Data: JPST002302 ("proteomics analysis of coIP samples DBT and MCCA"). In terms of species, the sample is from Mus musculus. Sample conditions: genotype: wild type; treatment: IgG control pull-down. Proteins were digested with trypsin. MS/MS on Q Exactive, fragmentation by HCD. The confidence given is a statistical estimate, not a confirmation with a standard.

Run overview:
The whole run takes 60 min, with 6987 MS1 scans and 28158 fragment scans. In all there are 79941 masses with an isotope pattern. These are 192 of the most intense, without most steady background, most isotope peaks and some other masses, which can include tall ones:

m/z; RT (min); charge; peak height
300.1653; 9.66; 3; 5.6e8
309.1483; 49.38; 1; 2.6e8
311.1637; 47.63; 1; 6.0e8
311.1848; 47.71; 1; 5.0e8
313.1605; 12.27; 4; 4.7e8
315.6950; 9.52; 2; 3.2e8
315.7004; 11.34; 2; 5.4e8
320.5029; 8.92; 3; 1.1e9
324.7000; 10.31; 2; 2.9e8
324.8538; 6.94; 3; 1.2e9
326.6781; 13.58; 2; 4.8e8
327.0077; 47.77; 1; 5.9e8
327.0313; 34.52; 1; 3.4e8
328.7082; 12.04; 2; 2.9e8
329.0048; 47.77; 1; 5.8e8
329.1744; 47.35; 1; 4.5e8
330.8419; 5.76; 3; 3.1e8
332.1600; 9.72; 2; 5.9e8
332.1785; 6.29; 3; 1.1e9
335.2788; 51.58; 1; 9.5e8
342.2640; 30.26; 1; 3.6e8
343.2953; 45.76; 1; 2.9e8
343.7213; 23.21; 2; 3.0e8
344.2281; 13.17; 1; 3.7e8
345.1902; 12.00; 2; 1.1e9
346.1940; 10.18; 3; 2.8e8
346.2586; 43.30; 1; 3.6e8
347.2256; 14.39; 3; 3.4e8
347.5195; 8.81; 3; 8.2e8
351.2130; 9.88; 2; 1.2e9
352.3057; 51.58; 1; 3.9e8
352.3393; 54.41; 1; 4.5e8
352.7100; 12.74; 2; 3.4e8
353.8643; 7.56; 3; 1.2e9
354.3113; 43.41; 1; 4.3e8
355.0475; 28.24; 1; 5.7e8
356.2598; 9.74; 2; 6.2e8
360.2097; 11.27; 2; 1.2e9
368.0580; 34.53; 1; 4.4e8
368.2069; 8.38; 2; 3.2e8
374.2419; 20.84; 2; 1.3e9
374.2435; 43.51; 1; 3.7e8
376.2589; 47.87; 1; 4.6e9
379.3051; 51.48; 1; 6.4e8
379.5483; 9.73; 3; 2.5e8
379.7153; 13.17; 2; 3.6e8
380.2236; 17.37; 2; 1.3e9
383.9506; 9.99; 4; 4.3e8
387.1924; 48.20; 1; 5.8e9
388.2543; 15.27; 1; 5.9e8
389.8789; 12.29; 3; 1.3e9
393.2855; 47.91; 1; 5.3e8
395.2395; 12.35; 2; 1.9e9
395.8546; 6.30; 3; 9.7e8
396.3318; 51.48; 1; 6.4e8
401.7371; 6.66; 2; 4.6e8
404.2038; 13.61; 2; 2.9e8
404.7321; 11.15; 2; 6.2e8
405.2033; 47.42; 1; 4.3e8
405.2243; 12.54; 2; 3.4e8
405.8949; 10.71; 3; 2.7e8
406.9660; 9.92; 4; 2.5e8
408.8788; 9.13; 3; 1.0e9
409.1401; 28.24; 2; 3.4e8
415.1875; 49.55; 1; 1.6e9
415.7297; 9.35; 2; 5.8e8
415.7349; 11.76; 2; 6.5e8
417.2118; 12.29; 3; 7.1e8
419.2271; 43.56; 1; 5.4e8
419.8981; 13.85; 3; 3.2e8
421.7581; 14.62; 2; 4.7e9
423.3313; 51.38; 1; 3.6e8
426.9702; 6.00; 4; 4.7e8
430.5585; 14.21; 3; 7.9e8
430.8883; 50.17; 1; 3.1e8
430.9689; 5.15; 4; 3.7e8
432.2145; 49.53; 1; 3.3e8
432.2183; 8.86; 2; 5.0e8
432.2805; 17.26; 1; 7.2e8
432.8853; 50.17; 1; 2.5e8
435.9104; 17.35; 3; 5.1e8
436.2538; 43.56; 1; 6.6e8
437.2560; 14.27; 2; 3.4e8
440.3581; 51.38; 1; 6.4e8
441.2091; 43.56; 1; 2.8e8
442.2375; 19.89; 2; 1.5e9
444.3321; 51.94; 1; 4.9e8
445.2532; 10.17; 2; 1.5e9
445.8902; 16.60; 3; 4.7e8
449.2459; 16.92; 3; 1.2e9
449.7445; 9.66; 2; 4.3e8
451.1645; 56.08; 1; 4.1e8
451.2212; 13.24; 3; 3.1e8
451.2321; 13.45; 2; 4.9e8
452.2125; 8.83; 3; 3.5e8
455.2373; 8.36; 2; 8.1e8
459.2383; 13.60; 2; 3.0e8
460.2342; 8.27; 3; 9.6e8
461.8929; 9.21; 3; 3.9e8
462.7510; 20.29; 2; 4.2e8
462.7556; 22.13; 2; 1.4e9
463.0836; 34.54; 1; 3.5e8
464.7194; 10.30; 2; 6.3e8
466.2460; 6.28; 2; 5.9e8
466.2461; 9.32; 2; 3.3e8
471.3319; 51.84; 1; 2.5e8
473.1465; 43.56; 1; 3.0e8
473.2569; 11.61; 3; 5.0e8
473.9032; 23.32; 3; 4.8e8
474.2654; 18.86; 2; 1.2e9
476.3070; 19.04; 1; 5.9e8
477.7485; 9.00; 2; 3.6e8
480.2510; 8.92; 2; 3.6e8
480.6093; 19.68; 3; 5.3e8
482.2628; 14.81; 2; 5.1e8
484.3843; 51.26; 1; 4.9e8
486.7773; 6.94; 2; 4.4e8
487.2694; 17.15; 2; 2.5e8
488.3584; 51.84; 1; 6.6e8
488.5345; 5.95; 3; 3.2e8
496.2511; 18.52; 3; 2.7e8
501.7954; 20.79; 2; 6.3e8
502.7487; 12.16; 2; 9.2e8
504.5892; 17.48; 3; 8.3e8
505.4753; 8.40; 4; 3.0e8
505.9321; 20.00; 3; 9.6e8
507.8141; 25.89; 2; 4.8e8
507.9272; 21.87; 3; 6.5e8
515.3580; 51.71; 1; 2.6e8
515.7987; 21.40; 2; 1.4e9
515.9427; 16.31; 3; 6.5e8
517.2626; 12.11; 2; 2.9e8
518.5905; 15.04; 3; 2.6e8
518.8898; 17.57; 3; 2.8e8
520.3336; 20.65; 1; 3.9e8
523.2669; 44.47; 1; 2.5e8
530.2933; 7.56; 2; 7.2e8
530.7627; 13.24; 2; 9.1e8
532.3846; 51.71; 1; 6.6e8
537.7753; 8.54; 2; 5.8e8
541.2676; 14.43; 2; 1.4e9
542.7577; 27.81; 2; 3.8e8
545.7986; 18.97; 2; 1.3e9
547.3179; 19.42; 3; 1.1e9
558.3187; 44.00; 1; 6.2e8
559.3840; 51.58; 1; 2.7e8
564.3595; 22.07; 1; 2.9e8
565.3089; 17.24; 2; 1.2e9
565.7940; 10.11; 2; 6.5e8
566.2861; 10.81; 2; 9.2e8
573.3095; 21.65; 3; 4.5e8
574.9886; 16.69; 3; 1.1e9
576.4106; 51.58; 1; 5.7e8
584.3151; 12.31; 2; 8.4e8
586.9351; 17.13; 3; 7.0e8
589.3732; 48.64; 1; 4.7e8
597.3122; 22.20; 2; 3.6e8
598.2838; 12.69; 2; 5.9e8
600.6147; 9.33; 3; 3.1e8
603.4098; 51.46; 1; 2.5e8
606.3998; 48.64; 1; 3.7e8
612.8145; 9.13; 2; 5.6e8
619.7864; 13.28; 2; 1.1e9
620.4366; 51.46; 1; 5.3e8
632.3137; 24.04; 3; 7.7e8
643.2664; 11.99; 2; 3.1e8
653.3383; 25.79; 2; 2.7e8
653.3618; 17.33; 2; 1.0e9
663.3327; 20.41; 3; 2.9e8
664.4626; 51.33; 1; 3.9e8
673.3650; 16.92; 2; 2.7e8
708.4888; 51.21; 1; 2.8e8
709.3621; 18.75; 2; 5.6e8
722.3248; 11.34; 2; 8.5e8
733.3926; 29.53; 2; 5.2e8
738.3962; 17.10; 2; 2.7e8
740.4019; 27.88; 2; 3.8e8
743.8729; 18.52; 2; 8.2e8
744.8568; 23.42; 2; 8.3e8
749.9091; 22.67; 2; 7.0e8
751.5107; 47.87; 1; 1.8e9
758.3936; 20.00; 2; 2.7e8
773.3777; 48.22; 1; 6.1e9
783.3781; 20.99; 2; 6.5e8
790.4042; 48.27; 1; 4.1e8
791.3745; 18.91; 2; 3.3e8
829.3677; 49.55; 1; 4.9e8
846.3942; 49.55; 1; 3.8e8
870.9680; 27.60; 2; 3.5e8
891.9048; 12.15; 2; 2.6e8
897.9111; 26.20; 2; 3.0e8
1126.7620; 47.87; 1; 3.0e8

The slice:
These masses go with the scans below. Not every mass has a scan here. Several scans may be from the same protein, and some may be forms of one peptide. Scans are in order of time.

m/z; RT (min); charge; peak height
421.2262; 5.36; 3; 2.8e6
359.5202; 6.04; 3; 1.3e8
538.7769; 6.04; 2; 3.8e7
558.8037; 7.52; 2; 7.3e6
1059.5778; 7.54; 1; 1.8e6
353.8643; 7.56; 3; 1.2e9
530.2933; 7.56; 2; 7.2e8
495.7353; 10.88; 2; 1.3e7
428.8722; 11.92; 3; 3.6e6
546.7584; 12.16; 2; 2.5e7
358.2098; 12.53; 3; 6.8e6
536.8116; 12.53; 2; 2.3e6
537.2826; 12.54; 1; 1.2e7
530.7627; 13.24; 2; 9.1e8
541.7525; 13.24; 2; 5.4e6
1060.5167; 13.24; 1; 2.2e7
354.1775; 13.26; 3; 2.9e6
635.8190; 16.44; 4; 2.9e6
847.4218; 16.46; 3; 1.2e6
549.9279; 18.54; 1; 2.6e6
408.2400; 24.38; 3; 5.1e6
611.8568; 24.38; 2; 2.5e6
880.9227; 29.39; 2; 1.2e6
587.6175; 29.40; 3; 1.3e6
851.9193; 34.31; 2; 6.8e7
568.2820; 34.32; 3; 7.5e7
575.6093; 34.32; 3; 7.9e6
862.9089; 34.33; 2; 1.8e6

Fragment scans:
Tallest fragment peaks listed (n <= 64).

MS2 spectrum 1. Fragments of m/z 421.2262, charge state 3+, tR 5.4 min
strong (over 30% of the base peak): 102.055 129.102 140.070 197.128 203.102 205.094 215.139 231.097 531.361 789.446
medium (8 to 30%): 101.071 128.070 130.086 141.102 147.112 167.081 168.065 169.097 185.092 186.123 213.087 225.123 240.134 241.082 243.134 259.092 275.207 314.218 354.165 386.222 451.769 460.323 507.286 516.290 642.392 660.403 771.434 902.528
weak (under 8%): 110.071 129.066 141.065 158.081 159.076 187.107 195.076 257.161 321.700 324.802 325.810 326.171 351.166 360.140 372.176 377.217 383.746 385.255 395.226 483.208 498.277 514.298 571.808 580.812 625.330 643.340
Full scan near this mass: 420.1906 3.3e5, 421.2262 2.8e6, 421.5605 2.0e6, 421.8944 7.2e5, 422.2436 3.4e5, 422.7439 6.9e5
Shortlist:
* TEELEEAK[Carbamidomethyl]KK, probability 0.70
* TEELEEAKK[Carbamidomethyl]K, probability 0.05
* none of these, probability 0.25
The fragments leave the site open.
Source protein: Myosin-6 (Myh6, Q02566) (or a close relative), if the peptide is right
Peak annotations (first sequence):
102.055 → immonium E
129.102 → y1-H2O
130.086 → y1-NH3
147.112 → y1
203.102 → a2
213.087 → b2-H2O
215.139 → internal-EL-CO
225.123 → internal-EL-H2O
231.097 → b2
241.082 → internal-EE-H2O
243.134 → internal-EL
257.161 → internal-AK[Carbamidomethyl]
259.092 → internal-EE
275.207 → y2
314.218 → internal-K[Carbamidomethyl]K
321.700 → y5-H2O 2+
354.165 → internal-EEL-H2O
360.140 → b3
372.176 → internal-EEL
385.255 → internal-AK[Carbamidomethyl]K
386.222 → y6-H2O 2+
395.226 → y6 2+
451.769 → y7 2+
460.323 → y3
507.286 → y8-H2O 2+
514.298 → internal-EAK[Carbamidomethyl]K
516.290 → y8 2+
531.361 → y4
571.808 → y9-H2O 2+
580.812 → y9 2+
642.392 → y5-H2O
660.403 → y5
771.434 → y6-H2O
789.446 → y6
902.528 → y7

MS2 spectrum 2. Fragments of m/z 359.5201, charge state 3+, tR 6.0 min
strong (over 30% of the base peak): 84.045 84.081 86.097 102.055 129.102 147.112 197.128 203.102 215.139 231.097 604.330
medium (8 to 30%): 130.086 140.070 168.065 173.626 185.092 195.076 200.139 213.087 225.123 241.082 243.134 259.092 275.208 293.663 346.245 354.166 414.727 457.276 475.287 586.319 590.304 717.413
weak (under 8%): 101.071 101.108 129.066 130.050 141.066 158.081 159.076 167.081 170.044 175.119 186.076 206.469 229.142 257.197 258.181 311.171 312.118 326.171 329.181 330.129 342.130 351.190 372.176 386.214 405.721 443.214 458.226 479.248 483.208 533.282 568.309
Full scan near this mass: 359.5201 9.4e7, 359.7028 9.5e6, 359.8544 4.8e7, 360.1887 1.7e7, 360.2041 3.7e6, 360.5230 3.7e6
Shortlist:
* TEELEEAKK, probability 0.99
Source protein: Myosin-6 (Myh6, Q02566) (or a close relative)
Peak annotations:
84.045 → immonium E-H2O
84.081 → immonium K-NH3
86.097 → immonium L/I
101.108 → immonium K
102.055 → immonium E
129.102 → y1-H2O
130.086 → y1-NH3
147.112 → y1
173.626 → y3 2+
203.102 → a2
213.087 → b2-H2O
229.142 → y4-H2O 2+
231.097 → b2
257.197 → y2-H2O
258.181 → y2-NH3
275.208 → y2
293.663 → y5-H2O 2+
311.171 → internal-EAK-H2O
312.118 → internal-EEA-H2O
329.181 → internal-EAK
330.129 → internal-EEA
342.130 → b3-H2O
346.245 → y3
354.166 → internal-EEL-H2O
372.176 → internal-EEL
414.727 → y7-H2O 2+
443.214 → internal-LEEA
457.276 → y4-H2O
458.226 → internal-EEAK
475.287 → y4
479.248 → y8-H2O 2+
586.319 → y5-H2O
604.330 → y5
717.413 → y6

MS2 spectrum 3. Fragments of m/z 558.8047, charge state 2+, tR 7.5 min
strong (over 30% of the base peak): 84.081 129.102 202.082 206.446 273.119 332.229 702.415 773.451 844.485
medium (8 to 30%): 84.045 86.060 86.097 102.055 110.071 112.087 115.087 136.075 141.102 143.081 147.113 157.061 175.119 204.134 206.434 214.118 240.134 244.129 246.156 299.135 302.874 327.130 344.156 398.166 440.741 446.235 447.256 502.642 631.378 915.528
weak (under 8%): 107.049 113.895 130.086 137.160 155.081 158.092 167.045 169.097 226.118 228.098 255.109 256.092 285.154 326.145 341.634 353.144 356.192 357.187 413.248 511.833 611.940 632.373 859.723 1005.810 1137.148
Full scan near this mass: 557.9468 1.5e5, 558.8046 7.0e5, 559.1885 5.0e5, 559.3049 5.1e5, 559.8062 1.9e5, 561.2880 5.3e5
Shortlist:
* SNAAAAALDK[Carbamidomethyl]K, probability 0.75
* none of these, probability 0.25
Source protein: Myosin-6 (Myh6, Q02566) (or a close relative), if the peptide is right
Peak annotations:
84.081 → immonium K-NH3
86.097 → immonium L/I
115.087 → internal-AA-CO
129.102 → y1-H2O
130.086 → y1-NH3
143.081 → internal-AA
147.113 → y1
202.082 → b2
214.118 → internal-AAA
255.109 → b3-H2O
256.092 → b3-NH3
273.119 → b3
285.154 → internal-AAAA
326.145 → b4-H2O
327.130 → b4-NH3
332.229 → y2
344.156 → b4
398.166 → b5-NH3
447.256 → y3
631.378 → y5
702.415 → y6
773.451 → y7
844.485 → y8
915.528 → y9

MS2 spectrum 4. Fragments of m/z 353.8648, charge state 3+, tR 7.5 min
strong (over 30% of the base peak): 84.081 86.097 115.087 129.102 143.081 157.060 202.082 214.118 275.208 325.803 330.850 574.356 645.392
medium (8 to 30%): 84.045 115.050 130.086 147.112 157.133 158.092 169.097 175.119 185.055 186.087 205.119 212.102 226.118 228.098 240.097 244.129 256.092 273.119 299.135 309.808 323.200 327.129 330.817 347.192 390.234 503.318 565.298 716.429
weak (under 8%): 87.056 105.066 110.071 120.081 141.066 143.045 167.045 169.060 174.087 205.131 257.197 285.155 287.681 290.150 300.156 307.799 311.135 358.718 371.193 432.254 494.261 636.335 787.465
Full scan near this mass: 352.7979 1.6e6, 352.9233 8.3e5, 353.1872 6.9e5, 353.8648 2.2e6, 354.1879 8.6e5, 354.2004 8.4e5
Shortlist:
* SNAAAAALDKK, probability 0.99
Source protein: Myosin-6 (Myh6, Q02566) (or a close relative)
Peak annotations:
84.081 → immonium K-NH3
86.097 → immonium L/I
87.056 → immonium N
129.102 → y1-H2O
130.086 → y1-NH3
147.112 → y1
174.087 → a2
185.055 → b2-NH3
202.082 → b2
214.118 → internal-AAA
256.092 → b3-NH3
257.197 → y2-H2O
273.119 → b3
275.208 → y2
285.155 → internal-AAAA
287.681 → y5 2+
300.156 → internal-ALD
323.200 → y6 2+
327.129 → b4-NH3
358.718 → y7 2+
371.193 → internal-AALD
390.234 → y3
503.318 → y4
574.356 → y5
645.392 → y6
716.429 → y7
787.465 → y8

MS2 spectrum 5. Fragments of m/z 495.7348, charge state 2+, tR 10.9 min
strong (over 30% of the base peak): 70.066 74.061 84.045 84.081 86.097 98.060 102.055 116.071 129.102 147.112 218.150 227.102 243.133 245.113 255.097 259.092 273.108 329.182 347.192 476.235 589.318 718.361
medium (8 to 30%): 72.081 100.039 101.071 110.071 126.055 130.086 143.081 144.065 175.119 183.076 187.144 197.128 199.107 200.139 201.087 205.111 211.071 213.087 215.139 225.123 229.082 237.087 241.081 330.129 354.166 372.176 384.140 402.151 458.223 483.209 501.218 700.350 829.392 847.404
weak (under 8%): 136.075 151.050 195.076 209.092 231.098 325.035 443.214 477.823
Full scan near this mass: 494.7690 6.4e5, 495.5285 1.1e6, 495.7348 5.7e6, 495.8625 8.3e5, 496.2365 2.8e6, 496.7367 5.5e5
Shortlist:
* [Acetyl]-TEELEEAK, probability 0.85
* none of these, probability 0.15
Source protein: Myosin-6 (Myh6, Q02566) (or a close relative)
Peak annotations:
74.061 → immonium T
84.045 → immonium E-H2O
84.081 → immonium K-NH3
86.097 → immonium L/I
102.055 → immonium E
116.071 → a1
129.102 → y1-H2O
130.086 → y1-NH3
144.065 → b1
147.112 → y1
183.076 → internal-EA-H2O
200.139 → y2-H2O
201.087 → internal-EA
215.139 → internal-EL-CO
218.150 → y2
225.123 → internal-EL-H2O
231.098 → internal-EE-CO
241.081 → internal-EE-H2O
243.133 → internal-EL
245.113 → a2
255.097 → b2-H2O
259.092 → internal-EE
273.108 → b2
329.182 → y3-H2O
330.129 → internal-EEA
347.192 → y3
354.166 → internal-EEL-H2O
372.176 → internal-EEL
384.140 → b3-H2O
402.151 → b3
443.214 → internal-LEEA
458.223 → y4-H2O
476.235 → y4
501.218 → internal-EELE
589.318 → y5
700.350 → y6-H2O
718.361 → y6
829.392 → y7-H2O
847.404 → y7

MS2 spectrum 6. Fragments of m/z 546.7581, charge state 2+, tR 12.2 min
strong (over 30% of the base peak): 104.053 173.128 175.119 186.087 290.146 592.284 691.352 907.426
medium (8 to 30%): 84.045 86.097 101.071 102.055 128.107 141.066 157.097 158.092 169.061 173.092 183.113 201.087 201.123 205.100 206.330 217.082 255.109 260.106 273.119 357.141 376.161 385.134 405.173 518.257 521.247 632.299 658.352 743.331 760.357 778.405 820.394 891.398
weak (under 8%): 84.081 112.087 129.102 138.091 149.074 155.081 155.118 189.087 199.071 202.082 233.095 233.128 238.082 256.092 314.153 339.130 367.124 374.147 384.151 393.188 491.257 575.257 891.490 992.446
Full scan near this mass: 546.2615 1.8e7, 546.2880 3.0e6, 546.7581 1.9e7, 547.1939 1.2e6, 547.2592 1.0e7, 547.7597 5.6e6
Shortlist:
* ANSEVAQW[Dioxidation]R, probability 0.90
Source protein: Myosin-6 (Myh6, Q02566) (or a close relative)
Peak annotations:
84.045 → immonium E-H2O
101.071 → immonium Q
102.055 → immonium E
112.087 → immonium R-NH3
158.092 → a2
169.061 → b2-NH3
175.119 → y1
186.087 → b2
255.109 → b3-H2O
256.092 → b3-NH3
273.119 → b3
376.161 → y2-NH3
384.151 → b4-H2O
385.134 → b4-NH3
393.188 → y2
521.247 → y3
575.257 → y4-NH3
592.284 → y4
691.352 → y5
820.394 → y6
907.426 → y7

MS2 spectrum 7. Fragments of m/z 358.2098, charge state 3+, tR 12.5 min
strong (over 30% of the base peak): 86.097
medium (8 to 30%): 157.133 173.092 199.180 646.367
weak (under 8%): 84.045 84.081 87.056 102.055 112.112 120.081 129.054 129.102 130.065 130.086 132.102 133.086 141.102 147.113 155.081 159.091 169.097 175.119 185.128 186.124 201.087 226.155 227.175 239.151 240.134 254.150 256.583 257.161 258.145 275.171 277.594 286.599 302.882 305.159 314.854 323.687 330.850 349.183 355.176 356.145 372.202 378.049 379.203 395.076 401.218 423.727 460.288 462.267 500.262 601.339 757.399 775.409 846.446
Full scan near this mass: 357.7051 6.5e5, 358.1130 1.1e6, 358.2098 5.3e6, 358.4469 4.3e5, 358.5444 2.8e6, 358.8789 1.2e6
Shortlist:
* ILAEWK[Carbamidomethyl]QK, probability 0.90
Source protein: Myosin-6 (Myh6, Q02566) (or a close relative)
Peak annotations:
84.045 → immonium E-H2O
84.081 → immonium K-NH3
86.097 → immonium L/I
102.055 → immonium E
129.102 → y1-H2O
130.086 → y1-NH3
147.113 → y1
157.133 → internal-LA-CO
159.091 → immonium W
173.092 → internal-AE-CO
185.128 → internal-LA
199.180 → a2
201.087 → internal-AE
227.175 → b2
257.161 → y2-H2O
258.145 → y2-NH3
275.171 → y2
323.687 → y4 2+
372.202 → internal-WK[Carbamidomethyl]
379.203 → y5-H2O 2+
423.727 → y6 2+
460.288 → y3
500.262 → internal-WK[Carbamidomethyl]Q
646.367 → y4
757.399 → y5-H2O
775.409 → y5
846.446 → y6

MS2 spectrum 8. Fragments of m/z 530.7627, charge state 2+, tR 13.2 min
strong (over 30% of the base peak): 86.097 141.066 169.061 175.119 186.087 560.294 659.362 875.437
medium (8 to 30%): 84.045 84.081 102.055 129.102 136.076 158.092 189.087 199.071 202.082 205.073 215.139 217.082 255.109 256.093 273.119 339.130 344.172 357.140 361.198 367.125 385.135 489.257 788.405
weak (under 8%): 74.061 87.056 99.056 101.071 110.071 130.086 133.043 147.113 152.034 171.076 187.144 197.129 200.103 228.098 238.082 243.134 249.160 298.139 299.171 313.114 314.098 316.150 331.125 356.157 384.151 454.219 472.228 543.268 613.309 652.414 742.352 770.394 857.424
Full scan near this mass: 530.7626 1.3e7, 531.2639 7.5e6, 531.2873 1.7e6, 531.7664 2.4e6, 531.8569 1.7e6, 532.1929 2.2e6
Against scan 6, the neutral mass is about 31.99 Da lighter. Recurring here: that scan's b2, b3 and y1. Moved by the same mass: that scan's y2 to 361.198, y3 to 489.257, y4 to 560.294, y5 to 659.362, y6 to 788.405.
Shortlist:
* ANSEVAQWR, probability 0.99
Source protein: Myosin-6 (Myh6, Q02566) (or a close relative)
Peak annotations:
84.045 → immonium E-H2O
87.056 → immonium N
101.071 → immonium Q
102.055 → immonium E
158.092 → a2
169.061 → b2-NH3
175.119 → y1
186.087 → b2
189.087 → internal-SE-CO
199.071 → internal-SE-H2O
200.103 → internal-AQ
202.082 → internal-NS
217.082 → internal-SE
255.109 → b3-H2O
256.093 → b3-NH3
273.119 → b3
298.139 → internal-SEV-H2O
299.171 → internal-VAQ
313.114 → internal-NSE-H2O
316.150 → internal-SEV
331.125 → internal-NSE
344.172 → y2-NH3
361.198 → y2
384.151 → b4-H2O
385.135 → b4-NH3
472.228 → y3-NH3
489.257 → y3
543.268 → y4-NH3
560.294 → y4
659.362 → y5
770.394 → y6-H2O
788.405 → y6
857.424 → y7-H2O
875.437 → y7

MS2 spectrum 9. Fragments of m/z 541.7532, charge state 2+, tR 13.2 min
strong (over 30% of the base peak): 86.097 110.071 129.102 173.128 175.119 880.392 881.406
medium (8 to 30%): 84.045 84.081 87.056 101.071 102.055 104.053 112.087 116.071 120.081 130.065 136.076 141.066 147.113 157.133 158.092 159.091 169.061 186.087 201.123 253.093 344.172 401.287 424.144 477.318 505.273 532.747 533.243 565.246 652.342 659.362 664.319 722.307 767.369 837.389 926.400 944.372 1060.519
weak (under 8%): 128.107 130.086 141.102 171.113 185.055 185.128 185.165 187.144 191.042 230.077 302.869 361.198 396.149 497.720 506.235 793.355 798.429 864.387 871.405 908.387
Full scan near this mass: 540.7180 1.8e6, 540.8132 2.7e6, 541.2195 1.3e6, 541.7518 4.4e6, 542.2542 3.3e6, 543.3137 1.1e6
Relative to scan 8, this peptide measures about 21.98 Da heavier. Shared peaks include scan 8's b2, y1, y2 and y5.
Shortlist:
* ANSEVAQWR plus a sodium ion in place of a proton (+21.982 Da), site not determined, probability 0.90
Source protein: Myosin-6 (Myh6, Q02566) (or a close relative)
Peak annotations:
84.045 → immonium Q-NH3
87.056 → immonium N
101.071 → immonium Q
112.087 → immonium R-NH3
158.092 → a2
159.091 → immonium W
169.061 → b2-NH3
175.119 → y1
186.087 → b2
344.172 → y2-NH3
361.198 → y2
396.149 → a4
424.144 → b4
497.720 → y8-NH3 2+
506.235 → y8 2+
532.747 → precursor-H2O 2+
533.243 → precursor-NH3 2+
659.362 → y5
722.307 → b7
793.355 → y6-NH3
880.392 → y7-NH3
908.387 → b8

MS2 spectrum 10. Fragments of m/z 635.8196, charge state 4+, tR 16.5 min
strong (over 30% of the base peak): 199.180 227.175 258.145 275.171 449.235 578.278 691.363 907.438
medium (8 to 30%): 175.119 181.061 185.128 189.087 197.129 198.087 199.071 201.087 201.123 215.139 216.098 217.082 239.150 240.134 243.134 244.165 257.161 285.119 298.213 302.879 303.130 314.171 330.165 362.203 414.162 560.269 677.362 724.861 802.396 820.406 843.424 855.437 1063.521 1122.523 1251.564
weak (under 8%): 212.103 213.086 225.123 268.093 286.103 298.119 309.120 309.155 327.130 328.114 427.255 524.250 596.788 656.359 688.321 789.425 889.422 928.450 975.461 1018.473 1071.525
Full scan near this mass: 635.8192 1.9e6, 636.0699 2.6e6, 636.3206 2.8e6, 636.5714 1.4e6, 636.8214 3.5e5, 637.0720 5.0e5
Shortlist:
* ILAEWKQKYEESQSELESSQK, probability 0.99
Source protein: Myosin-6 (Myh6, Q02566) (or a close relative)
Peak annotations:
185.128 → internal-LA
189.087 → internal-ES-CO
198.087 → internal-SQ-H2O
199.071 → internal-ES-H2O
199.180 → a2
201.087 → internal-AE
215.139 → internal-EL-CO
216.098 → internal-SQ
217.082 → internal-ES
225.123 → y4 2+
227.175 → b2
243.134 → internal-EL
257.161 → y2-H2O
258.145 → y2-NH3
275.171 → y2
285.119 → internal-SQS-H2O
298.213 → b3
303.130 → internal-SQS
314.171 → internal-LAE
330.165 → internal-SEL
362.203 → y3
427.255 → b4
449.235 → y4
560.269 → y5-H2O
578.278 → y5
691.363 → y6
802.396 → y7-H2O
820.406 → y7
889.422 → y8-H2O
907.438 → y8
1018.473 → y9-NH3
1122.523 → y10
1251.564 → y11

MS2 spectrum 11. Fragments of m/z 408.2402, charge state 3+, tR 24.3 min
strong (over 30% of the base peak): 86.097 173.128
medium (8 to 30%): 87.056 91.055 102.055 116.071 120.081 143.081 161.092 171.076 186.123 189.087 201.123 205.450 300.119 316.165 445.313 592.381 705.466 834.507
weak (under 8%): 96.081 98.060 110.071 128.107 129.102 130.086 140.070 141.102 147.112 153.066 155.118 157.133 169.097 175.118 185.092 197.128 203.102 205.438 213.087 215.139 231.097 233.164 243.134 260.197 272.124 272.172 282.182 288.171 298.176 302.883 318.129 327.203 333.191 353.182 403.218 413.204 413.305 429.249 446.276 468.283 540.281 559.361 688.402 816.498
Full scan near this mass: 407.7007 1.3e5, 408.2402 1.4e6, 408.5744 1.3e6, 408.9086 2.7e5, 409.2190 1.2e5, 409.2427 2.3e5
Shortlist:
* SLSTELFK[Carbamidomethyl]LK, probability 0.45
* SLSTELFK[Carbamidomethyl]IK, probability 0.45
Leucine and isoleucine cannot be told apart here.
Source protein: Myosin-6 (Myh6, Q02566) (or a close relative)
Peak annotations (first sequence):
86.097 → immonium L/I
102.055 → immonium E
120.081 → immonium F
129.102 → y1-H2O
130.086 → y1-NH3
147.112 → y1
161.092 → internal-ST-CO
171.076 → internal-ST-H2O
173.128 → a2
189.087 → internal-ST
201.123 → b2
203.102 → internal-TE-CO
213.087 → internal-TE-H2O
215.139 → internal-EL-CO
231.097 → internal-TE
243.134 → internal-EL
260.197 → y2
300.119 → internal-STE-H2O
318.129 → internal-STE
333.191 → internal-FK[Carbamidomethyl]
445.313 → y3
446.276 → internal-LFK[Carbamidomethyl]
468.283 → y7 2+
559.361 → internal-LFK[Carbamidomethyl]L
592.381 → y4
705.466 → y5
816.498 → y6-H2O
834.507 → y6

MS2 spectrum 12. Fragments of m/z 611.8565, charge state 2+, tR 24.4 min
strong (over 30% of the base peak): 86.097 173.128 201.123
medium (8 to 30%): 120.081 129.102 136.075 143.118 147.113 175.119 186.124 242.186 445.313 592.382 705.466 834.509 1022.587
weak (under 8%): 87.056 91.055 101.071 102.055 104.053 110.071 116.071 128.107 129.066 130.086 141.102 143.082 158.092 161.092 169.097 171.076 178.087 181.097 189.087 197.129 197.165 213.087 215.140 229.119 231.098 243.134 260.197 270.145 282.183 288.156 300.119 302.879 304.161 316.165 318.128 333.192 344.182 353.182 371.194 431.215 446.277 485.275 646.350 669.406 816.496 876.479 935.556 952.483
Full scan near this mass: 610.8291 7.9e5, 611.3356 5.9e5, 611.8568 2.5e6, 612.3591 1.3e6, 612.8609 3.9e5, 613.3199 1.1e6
Shortlist:
* SLSTELFK[Carbamidomethyl]LK, probability 0.45
* SLSTELFK[Carbamidomethyl]IK, probability 0.45
Leucine and isoleucine cannot be told apart here.
Source protein: Myosin-6 (Myh6, Q02566) (or a close relative)
Peak annotations (first sequence):
86.097 → immonium L/I
102.055 → immonium E
120.081 → immonium F
129.102 → y1-H2O
130.086 → y1-NH3
147.113 → y1
161.092 → internal-ST-CO
171.076 → internal-ST-H2O
173.128 → a2
189.087 → internal-ST
201.123 → b2
213.087 → internal-TE-H2O
215.140 → internal-EL-CO
231.098 → internal-TE
242.186 → y2-H2O
243.134 → internal-EL
260.197 → y2
270.145 → b3-H2O
288.156 → b3
300.119 → internal-STE-H2O
318.128 → internal-STE
333.192 → internal-FK[Carbamidomethyl]
344.182 → internal-TEL
371.194 → b4-H2O
431.215 → internal-LSTE
445.313 → y3
446.277 → internal-LFK[Carbamidomethyl]
592.382 → y4
705.466 → y5
816.496 → y6-H2O
834.509 → y6
935.556 → y7
1022.587 → y8

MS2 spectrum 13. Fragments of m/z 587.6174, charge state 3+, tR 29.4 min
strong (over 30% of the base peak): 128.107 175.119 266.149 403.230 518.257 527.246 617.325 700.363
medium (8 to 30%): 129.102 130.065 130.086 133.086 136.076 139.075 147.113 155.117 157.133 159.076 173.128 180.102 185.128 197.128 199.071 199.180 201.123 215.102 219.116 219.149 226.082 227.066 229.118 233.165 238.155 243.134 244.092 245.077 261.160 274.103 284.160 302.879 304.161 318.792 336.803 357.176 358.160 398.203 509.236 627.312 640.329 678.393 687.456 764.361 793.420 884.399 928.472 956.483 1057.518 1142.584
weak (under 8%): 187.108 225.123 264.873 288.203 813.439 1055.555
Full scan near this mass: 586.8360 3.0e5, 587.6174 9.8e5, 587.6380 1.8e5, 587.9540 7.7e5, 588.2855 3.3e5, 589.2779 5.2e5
Shortlist:
* [Acetyl]-LQNEIEDLM[Oxidation]VDVER, probability 0.90
Source protein: Myosin-6 (Myh6, Q02566) (or a close relative)
Peak annotations:
128.107 → a1
175.119 → y1
187.108 → internal-VD-CO
201.123 → internal-DL-CO
215.102 → internal-VD
225.123 → internal-EI-H2O
226.082 → internal-NE-H2O
227.066 → internal-ED-H2O
229.118 → internal-DL
243.134 → internal-EI
244.092 → internal-NE
245.077 → internal-ED
266.149 → b2-H2O
284.160 → b2
304.161 → y2
357.176 → internal-NEI
358.160 → internal-IED
398.203 → b3
403.230 → y3
509.236 → b4-H2O
518.257 → y4
527.246 → b4
617.325 → y5
640.329 → b5
700.363 → y6-CH4SO
764.361 → y6
884.399 → b7
928.472 → y8-CH4SO
1057.518 → y9-CH4SO

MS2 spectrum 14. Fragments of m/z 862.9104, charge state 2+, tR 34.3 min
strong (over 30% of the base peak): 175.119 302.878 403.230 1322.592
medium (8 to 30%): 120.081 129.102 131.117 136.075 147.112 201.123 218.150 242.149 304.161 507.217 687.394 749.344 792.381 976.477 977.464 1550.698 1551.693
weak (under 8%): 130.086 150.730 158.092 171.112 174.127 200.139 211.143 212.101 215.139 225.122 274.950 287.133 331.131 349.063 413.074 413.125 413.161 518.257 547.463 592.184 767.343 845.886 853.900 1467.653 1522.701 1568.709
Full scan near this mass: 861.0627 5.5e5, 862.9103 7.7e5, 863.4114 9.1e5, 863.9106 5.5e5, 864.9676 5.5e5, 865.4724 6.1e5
Compared with scan 13, this peptide measures about 36.02 Da lighter. Recurring here: that scan's y1, y2, y3 and y4.
Shortlist:
* LQNEIEDLMVDVER and a sodium ion in place of a proton (+21.982 Da), position not fixed by the fragments, probability 0.90
Source protein: Myosin-6 (Myh6, Q02566) (or a close relative)
Peak annotations:
158.092 → y1-NH3
175.119 → y1
225.122 → b2-NH3
242.149 → b2
287.133 → y2-NH3
304.161 → y2
403.230 → y3
507.217 → b4
518.257 → y4
749.344 → b6
853.900 → precursor-H2O 2+
976.477 → y8
977.464 → b8
1322.592 → b11
1522.701 → a13
1550.698 → b13
1551.693 → b13 isotope

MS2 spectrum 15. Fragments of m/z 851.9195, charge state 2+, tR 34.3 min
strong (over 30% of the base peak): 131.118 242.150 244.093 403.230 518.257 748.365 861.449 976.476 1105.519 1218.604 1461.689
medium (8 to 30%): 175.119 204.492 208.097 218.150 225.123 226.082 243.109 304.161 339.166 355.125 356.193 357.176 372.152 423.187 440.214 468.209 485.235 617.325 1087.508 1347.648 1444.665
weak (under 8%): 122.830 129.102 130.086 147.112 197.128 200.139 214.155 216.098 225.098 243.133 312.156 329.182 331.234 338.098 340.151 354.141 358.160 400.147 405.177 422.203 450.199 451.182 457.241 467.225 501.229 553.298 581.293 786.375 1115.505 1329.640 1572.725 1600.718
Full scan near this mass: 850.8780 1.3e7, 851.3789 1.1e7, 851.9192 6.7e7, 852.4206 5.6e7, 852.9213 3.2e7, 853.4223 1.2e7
Compared with scan 14, the neutral mass is about 21.98 Da lighter. Recurring here: that scan's b2, y1, y2, y3, y4 and y8. Moved by the same mass: that scan's b4 to 485.235.
Shortlist:
* LQNEIEDLMVDVER, probability 0.99
Source protein: Myosin-6 (Myh6, Q02566) (or a close relative)
Peak annotations:
175.119 → y1
214.155 → a2
216.098 → internal-NE-CO
225.123 → b2-NH3
226.082 → internal-NE-H2O
242.150 → b2
243.109 → internal-QN
243.133 → internal-EI
244.093 → internal-NE
304.161 → y2
339.166 → b3-NH3
340.151 → internal-IED-H2O
354.141 → internal-QNE-H2O
356.193 → b3
357.176 → internal-NEI
358.160 → internal-IED
372.152 → internal-QNE
403.230 → y3
457.241 → a4
467.225 → b4-H2O
468.209 → b4-NH3
485.235 → b4
501.229 → y4-NH3
518.257 → y4
581.293 → b5-NH3
617.325 → y5
748.365 → y6
786.375 → y13-H2O 2+
861.449 → y7
976.476 → y8
1087.508 → y9-H2O
1105.519 → y9
1218.604 → y10
1329.640 → y11-H2O
1347.648 → y11
1444.665 → y12-NH3
1461.689 → y12
1572.725 → y13-NH3

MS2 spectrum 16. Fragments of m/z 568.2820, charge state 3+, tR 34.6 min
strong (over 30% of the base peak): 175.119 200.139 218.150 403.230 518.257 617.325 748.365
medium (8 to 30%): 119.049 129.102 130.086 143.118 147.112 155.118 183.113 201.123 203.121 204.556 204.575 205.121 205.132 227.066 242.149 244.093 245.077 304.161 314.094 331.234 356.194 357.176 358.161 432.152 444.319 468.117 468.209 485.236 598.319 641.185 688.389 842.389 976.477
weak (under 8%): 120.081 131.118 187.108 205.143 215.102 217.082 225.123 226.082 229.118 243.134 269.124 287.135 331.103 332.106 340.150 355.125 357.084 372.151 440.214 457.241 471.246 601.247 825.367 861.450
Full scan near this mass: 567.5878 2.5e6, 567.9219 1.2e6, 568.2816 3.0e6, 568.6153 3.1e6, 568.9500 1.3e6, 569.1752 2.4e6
The same neutral mass as scan 15, in a different charge state and at about the same time. Shared peaks include that scan's y1, y2, y3, y4, y5, y6, y7 and y8.
Shortlist:
* LQNEIEDLMVDVER, probability 0.99
Source protein: Myosin-6 (Myh6, Q02566) (or a close relative)
Peak annotations:
175.119 → y1
187.108 → internal-VD-CO
201.123 → internal-DL-CO
215.102 → internal-VD
217.082 → internal-ED-CO
225.123 → b2-NH3
226.082 → internal-NE-H2O
227.066 → internal-ED-H2O
229.118 → internal-DL
242.149 → b2
243.134 → internal-EI
244.093 → internal-NE
245.077 → internal-ED
287.135 → y2-NH3
304.161 → y2
340.150 → internal-IED-H2O
356.194 → b3
357.176 → internal-NEI
358.161 → internal-IED
372.151 → internal-QNE
403.230 → y3
457.241 → a4
468.209 → b4-NH3
471.246 → internal-IEDL
485.236 → b4
518.257 → y4
598.319 → b5
617.325 → y5
748.365 → y6
825.367 → b7-NH3
842.389 → b7
861.450 → y7
976.477 → y8

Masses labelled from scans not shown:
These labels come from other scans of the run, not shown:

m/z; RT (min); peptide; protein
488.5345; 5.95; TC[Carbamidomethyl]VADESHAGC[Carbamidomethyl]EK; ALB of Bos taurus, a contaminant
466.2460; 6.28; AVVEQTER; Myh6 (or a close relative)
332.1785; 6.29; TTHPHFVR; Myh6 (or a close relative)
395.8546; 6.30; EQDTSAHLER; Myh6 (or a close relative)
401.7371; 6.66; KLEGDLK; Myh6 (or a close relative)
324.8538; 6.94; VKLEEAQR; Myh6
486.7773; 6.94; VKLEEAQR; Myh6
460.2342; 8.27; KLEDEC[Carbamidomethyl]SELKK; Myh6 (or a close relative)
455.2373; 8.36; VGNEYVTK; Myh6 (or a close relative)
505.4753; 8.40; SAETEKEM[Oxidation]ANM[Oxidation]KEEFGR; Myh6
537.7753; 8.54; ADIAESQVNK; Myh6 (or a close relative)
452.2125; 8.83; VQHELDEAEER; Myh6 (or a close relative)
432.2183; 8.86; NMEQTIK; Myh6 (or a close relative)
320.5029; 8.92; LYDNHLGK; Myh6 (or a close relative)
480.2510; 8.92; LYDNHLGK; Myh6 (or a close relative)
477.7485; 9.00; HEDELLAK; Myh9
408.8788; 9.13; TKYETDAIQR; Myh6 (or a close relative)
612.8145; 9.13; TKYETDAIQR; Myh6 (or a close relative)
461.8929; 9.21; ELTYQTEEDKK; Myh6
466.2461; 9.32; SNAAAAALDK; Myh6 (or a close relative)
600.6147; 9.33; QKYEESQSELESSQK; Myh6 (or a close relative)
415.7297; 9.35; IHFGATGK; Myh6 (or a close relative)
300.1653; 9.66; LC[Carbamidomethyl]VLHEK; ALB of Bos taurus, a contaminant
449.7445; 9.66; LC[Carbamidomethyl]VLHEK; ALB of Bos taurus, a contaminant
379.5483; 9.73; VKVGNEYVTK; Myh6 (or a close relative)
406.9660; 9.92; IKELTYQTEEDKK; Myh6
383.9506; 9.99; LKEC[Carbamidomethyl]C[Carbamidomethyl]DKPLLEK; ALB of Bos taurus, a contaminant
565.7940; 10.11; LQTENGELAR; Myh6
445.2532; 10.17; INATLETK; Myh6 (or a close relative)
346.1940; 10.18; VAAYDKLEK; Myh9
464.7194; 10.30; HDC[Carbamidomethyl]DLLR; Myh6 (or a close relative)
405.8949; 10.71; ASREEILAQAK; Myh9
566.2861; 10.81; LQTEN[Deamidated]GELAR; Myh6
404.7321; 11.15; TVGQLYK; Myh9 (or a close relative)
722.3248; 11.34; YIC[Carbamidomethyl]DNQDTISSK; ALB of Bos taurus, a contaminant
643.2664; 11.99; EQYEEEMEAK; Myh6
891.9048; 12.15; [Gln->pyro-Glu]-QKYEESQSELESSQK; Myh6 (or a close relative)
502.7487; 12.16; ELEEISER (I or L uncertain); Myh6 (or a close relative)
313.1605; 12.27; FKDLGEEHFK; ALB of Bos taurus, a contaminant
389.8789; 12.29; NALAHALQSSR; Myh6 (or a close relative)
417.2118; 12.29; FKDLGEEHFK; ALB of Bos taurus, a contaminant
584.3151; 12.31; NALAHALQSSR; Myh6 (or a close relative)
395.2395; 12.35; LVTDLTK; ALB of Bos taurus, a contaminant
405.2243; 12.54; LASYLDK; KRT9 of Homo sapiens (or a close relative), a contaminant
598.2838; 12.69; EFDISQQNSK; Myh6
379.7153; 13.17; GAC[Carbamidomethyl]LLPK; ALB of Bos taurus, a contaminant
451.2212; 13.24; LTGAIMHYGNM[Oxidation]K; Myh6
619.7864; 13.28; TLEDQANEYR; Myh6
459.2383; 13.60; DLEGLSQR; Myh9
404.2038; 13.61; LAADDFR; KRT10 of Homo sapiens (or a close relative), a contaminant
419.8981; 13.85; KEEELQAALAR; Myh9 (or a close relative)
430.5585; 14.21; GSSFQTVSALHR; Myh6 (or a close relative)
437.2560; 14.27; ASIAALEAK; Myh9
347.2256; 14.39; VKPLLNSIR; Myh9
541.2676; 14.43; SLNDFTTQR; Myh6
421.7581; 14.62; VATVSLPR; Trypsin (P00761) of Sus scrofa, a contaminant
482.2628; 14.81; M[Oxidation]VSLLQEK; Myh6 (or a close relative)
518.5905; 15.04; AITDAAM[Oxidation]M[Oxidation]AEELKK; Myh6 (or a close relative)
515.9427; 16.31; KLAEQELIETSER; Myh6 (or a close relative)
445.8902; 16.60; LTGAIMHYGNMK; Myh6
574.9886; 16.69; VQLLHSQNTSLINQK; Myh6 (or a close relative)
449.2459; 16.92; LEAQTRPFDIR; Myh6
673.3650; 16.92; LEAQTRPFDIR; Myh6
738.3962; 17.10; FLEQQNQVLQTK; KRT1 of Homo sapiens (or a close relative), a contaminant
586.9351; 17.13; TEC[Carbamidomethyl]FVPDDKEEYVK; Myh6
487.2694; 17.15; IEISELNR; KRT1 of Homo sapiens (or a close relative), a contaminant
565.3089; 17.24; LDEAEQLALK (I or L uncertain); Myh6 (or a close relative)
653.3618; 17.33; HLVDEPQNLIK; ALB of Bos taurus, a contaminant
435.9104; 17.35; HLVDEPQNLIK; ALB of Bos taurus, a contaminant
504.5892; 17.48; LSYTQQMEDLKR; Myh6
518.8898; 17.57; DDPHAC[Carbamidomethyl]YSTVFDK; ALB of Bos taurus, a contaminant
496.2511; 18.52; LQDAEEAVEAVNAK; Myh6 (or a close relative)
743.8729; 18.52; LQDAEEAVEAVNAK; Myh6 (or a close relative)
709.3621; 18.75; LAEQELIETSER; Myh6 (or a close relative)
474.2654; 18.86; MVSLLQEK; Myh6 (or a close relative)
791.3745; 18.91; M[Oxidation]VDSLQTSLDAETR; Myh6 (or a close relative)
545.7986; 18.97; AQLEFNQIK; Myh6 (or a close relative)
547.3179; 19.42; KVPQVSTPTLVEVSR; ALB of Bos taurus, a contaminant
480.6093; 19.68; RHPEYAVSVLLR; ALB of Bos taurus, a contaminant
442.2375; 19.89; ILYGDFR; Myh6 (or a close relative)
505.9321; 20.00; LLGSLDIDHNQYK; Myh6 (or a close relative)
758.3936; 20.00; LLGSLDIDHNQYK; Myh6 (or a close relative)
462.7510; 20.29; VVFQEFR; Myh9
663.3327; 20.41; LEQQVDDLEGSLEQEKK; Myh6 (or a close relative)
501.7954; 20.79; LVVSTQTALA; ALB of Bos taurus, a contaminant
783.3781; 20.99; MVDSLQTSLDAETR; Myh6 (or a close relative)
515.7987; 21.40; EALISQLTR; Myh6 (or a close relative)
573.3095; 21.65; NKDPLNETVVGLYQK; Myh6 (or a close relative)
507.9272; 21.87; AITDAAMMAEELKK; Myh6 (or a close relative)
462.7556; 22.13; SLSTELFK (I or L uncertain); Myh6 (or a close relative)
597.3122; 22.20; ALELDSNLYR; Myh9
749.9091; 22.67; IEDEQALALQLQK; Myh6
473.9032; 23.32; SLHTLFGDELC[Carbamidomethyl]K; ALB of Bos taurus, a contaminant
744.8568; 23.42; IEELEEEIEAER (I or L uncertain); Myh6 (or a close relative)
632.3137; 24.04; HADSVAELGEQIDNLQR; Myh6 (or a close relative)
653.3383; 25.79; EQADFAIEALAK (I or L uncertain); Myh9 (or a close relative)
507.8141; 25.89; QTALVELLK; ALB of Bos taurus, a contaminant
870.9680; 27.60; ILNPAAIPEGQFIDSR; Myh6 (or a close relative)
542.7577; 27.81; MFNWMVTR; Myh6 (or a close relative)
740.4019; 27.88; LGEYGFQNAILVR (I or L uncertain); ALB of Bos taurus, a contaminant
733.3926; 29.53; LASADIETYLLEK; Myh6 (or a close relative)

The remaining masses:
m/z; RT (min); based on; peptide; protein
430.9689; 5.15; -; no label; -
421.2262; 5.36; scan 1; TEELEEAK[Carbamidomethyl]KK (uncertain); Myh6 (or a close relative), if the peptide is right
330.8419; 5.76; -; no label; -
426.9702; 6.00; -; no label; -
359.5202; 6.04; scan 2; TEELEEAKK; Myh6 (or a close relative)
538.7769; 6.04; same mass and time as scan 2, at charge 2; TEELEEAKK; Myh6 (or a close relative)
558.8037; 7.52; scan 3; SNAAAAALDK[Carbamidomethyl]K (uncertain); Myh6 (or a close relative), if the peptide is right
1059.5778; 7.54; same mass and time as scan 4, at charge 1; SNAAAAALDKK; Myh6 (or a close relative)
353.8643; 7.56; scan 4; SNAAAAALDKK; Myh6 (or a close relative)
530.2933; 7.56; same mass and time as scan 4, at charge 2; SNAAAAALDKK; Myh6 (or a close relative)
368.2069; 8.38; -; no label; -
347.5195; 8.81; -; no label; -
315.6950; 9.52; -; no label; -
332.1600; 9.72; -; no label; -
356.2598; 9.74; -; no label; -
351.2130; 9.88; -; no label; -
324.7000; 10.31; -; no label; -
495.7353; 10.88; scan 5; [Acetyl]-TEELEEAK; Myh6 (or a close relative)
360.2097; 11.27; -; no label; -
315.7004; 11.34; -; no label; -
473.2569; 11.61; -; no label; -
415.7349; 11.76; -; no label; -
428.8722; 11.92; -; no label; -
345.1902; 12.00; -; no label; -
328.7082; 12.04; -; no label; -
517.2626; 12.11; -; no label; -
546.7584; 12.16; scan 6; ANSEVAQW[Dioxidation]R; Myh6 (or a close relative)
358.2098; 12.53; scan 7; ILAEWK[Carbamidomethyl]QK; Myh6 (or a close relative)
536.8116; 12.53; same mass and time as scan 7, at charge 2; ILAEWK[Carbamidomethyl]QK; Myh6 (or a close relative)
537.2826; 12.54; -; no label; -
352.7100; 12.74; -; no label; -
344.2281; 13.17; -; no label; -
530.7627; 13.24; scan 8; ANSEVAQWR; Myh6 (or a close relative)
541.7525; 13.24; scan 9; ANSEVAQWR plus a sodium ion in place of a proton (+21.982 Da), site not determined; Myh6 (or a close relative)
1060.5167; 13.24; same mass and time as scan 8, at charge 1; ANSEVAQWR; Myh6 (or a close relative)
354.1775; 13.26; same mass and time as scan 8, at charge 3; ANSEVAQWR; Myh6 (or a close relative)
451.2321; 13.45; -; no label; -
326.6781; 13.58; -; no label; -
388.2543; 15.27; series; probably a PEG-type polymer or detergent, in a series 44.026 Da apart in neutral mass; -
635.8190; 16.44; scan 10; ILAEWKQKYEESQSELESSQK; Myh6 (or a close relative)
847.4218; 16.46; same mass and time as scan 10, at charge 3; ILAEWKQKYEESQSELESSQK; Myh6 (or a close relative)
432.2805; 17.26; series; probably a PEG-type polymer or detergent, in a series 44.026 Da apart in neutral mass; -
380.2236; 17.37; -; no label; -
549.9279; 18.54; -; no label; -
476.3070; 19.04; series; probably a PEG-type polymer or detergent, in a series 44.026 Da apart in neutral mass; -
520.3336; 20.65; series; probably a PEG-type polymer or detergent, in a series 44.026 Da apart in neutral mass; -
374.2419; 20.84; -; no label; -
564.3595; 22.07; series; probably a PEG-type polymer or detergent, in a series 44.026 Da apart in neutral mass; -
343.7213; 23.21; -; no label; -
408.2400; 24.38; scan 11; SLSTELFK[Carbamidomethyl]LK (I or L uncertain); Myh6 (or a close relative)
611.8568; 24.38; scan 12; SLSTELFK[Carbamidomethyl]LK (I or L uncertain); Myh6 (or a close relative)
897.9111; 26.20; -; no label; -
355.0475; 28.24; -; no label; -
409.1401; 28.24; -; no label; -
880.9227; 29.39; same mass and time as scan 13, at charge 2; [Acetyl]-LQNEIEDLM[Oxidation]VDVER; Myh6 (or a close relative)
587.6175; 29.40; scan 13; [Acetyl]-LQNEIEDLM[Oxidation]VDVER; Myh6 (or a close relative)
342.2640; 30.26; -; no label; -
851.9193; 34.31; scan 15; LQNEIEDLMVDVER; Myh6 (or a close relative)
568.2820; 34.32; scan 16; LQNEIEDLMVDVER; Myh6 (or a close relative)
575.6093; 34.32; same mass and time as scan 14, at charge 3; LQNEIEDLMVDVER and a sodium ion in place of a proton (+21.982 Da), position not fixed by the fragments; Myh6 (or a close relative)
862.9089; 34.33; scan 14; LQNEIEDLMVDVER, carrying a sodium ion in place of a proton (+21.982 Da) at an undetermined site; Myh6 (or a close relative)
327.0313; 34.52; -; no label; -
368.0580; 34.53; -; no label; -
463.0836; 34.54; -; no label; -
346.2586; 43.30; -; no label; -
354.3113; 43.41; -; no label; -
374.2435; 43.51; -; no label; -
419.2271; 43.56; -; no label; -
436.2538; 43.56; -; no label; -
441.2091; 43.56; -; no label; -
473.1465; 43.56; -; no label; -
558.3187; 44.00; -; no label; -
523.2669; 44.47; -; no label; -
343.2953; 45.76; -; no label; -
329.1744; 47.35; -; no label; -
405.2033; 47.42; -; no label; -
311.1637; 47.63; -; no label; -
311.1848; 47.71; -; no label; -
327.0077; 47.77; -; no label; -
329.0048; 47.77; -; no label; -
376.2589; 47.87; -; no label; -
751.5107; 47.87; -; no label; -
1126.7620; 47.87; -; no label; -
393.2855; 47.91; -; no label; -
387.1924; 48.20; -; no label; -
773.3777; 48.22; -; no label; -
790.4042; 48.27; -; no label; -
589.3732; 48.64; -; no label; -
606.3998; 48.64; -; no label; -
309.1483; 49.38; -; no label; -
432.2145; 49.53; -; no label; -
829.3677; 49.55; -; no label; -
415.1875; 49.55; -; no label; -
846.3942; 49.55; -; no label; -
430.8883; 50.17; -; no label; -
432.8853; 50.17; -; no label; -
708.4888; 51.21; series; probably a PEG-type polymer or detergent, in a series 44.026 Da apart in neutral mass; -
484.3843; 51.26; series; probably a PEG-type polymer or detergent, in a series 44.026 Da apart in neutral mass; -
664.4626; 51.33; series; probably a PEG-type polymer or detergent, in a series 44.026 Da apart in neutral mass; -
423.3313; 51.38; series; probably a PEG-type polymer or detergent, in a series 44.026 Da apart in neutral mass; -
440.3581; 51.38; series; probably a PEG-type polymer or detergent, in a series 44.026 Da apart in neutral mass; -
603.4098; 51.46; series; probably a PEG-type polymer or detergent, in a series 44.026 Da apart in neutral mass; -
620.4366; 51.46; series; probably a PEG-type polymer or detergent, in a series 44.026 Da apart in neutral mass; -
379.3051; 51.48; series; probably a PEG-type polymer or detergent, in a series 44.026 Da apart in neutral mass; -
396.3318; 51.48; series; probably a PEG-type polymer or detergent, in a series 44.026 Da apart in neutral mass; -
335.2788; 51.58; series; probably a PEG-type polymer or detergent, in a series 44.026 Da apart in neutral mass; -
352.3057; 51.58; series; probably a PEG-type polymer or detergent, in a series 44.026 Da apart in neutral mass; -
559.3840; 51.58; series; probably a PEG-type polymer or detergent, in a series 44.026 Da apart in neutral mass; -
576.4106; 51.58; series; probably a PEG-type polymer or detergent, in a series 44.026 Da apart in neutral mass; -
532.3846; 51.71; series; probably a PEG-type polymer or detergent, in a series 44.026 Da apart in neutral mass; -
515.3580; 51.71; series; probably a PEG-type polymer or detergent, in a series 44.026 Da apart in neutral mass; -
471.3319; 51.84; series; probably a PEG-type polymer or detergent, in a series 44.026 Da apart in neutral mass; -
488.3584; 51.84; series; probably a PEG-type polymer or detergent, in a series 44.026 Da apart in neutral mass; -
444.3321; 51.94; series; probably a PEG-type polymer or detergent, in a series 44.026 Da apart in neutral mass; -
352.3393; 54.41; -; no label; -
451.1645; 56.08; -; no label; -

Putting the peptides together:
- Scans 2, 4, 5, 6, 7, 8, 9, 10, 11, 12, 13, 14, 15 and 16: 8 peptides of Myosin-6 (Myh6, Q02566). These scans cover residues 1366-1374, 1385-1393, 1423-1447, 1454-1474 and 1478-1487 of its 1938 residues. Each could also come from a close relative. Scans 1 and 3 may belong here too.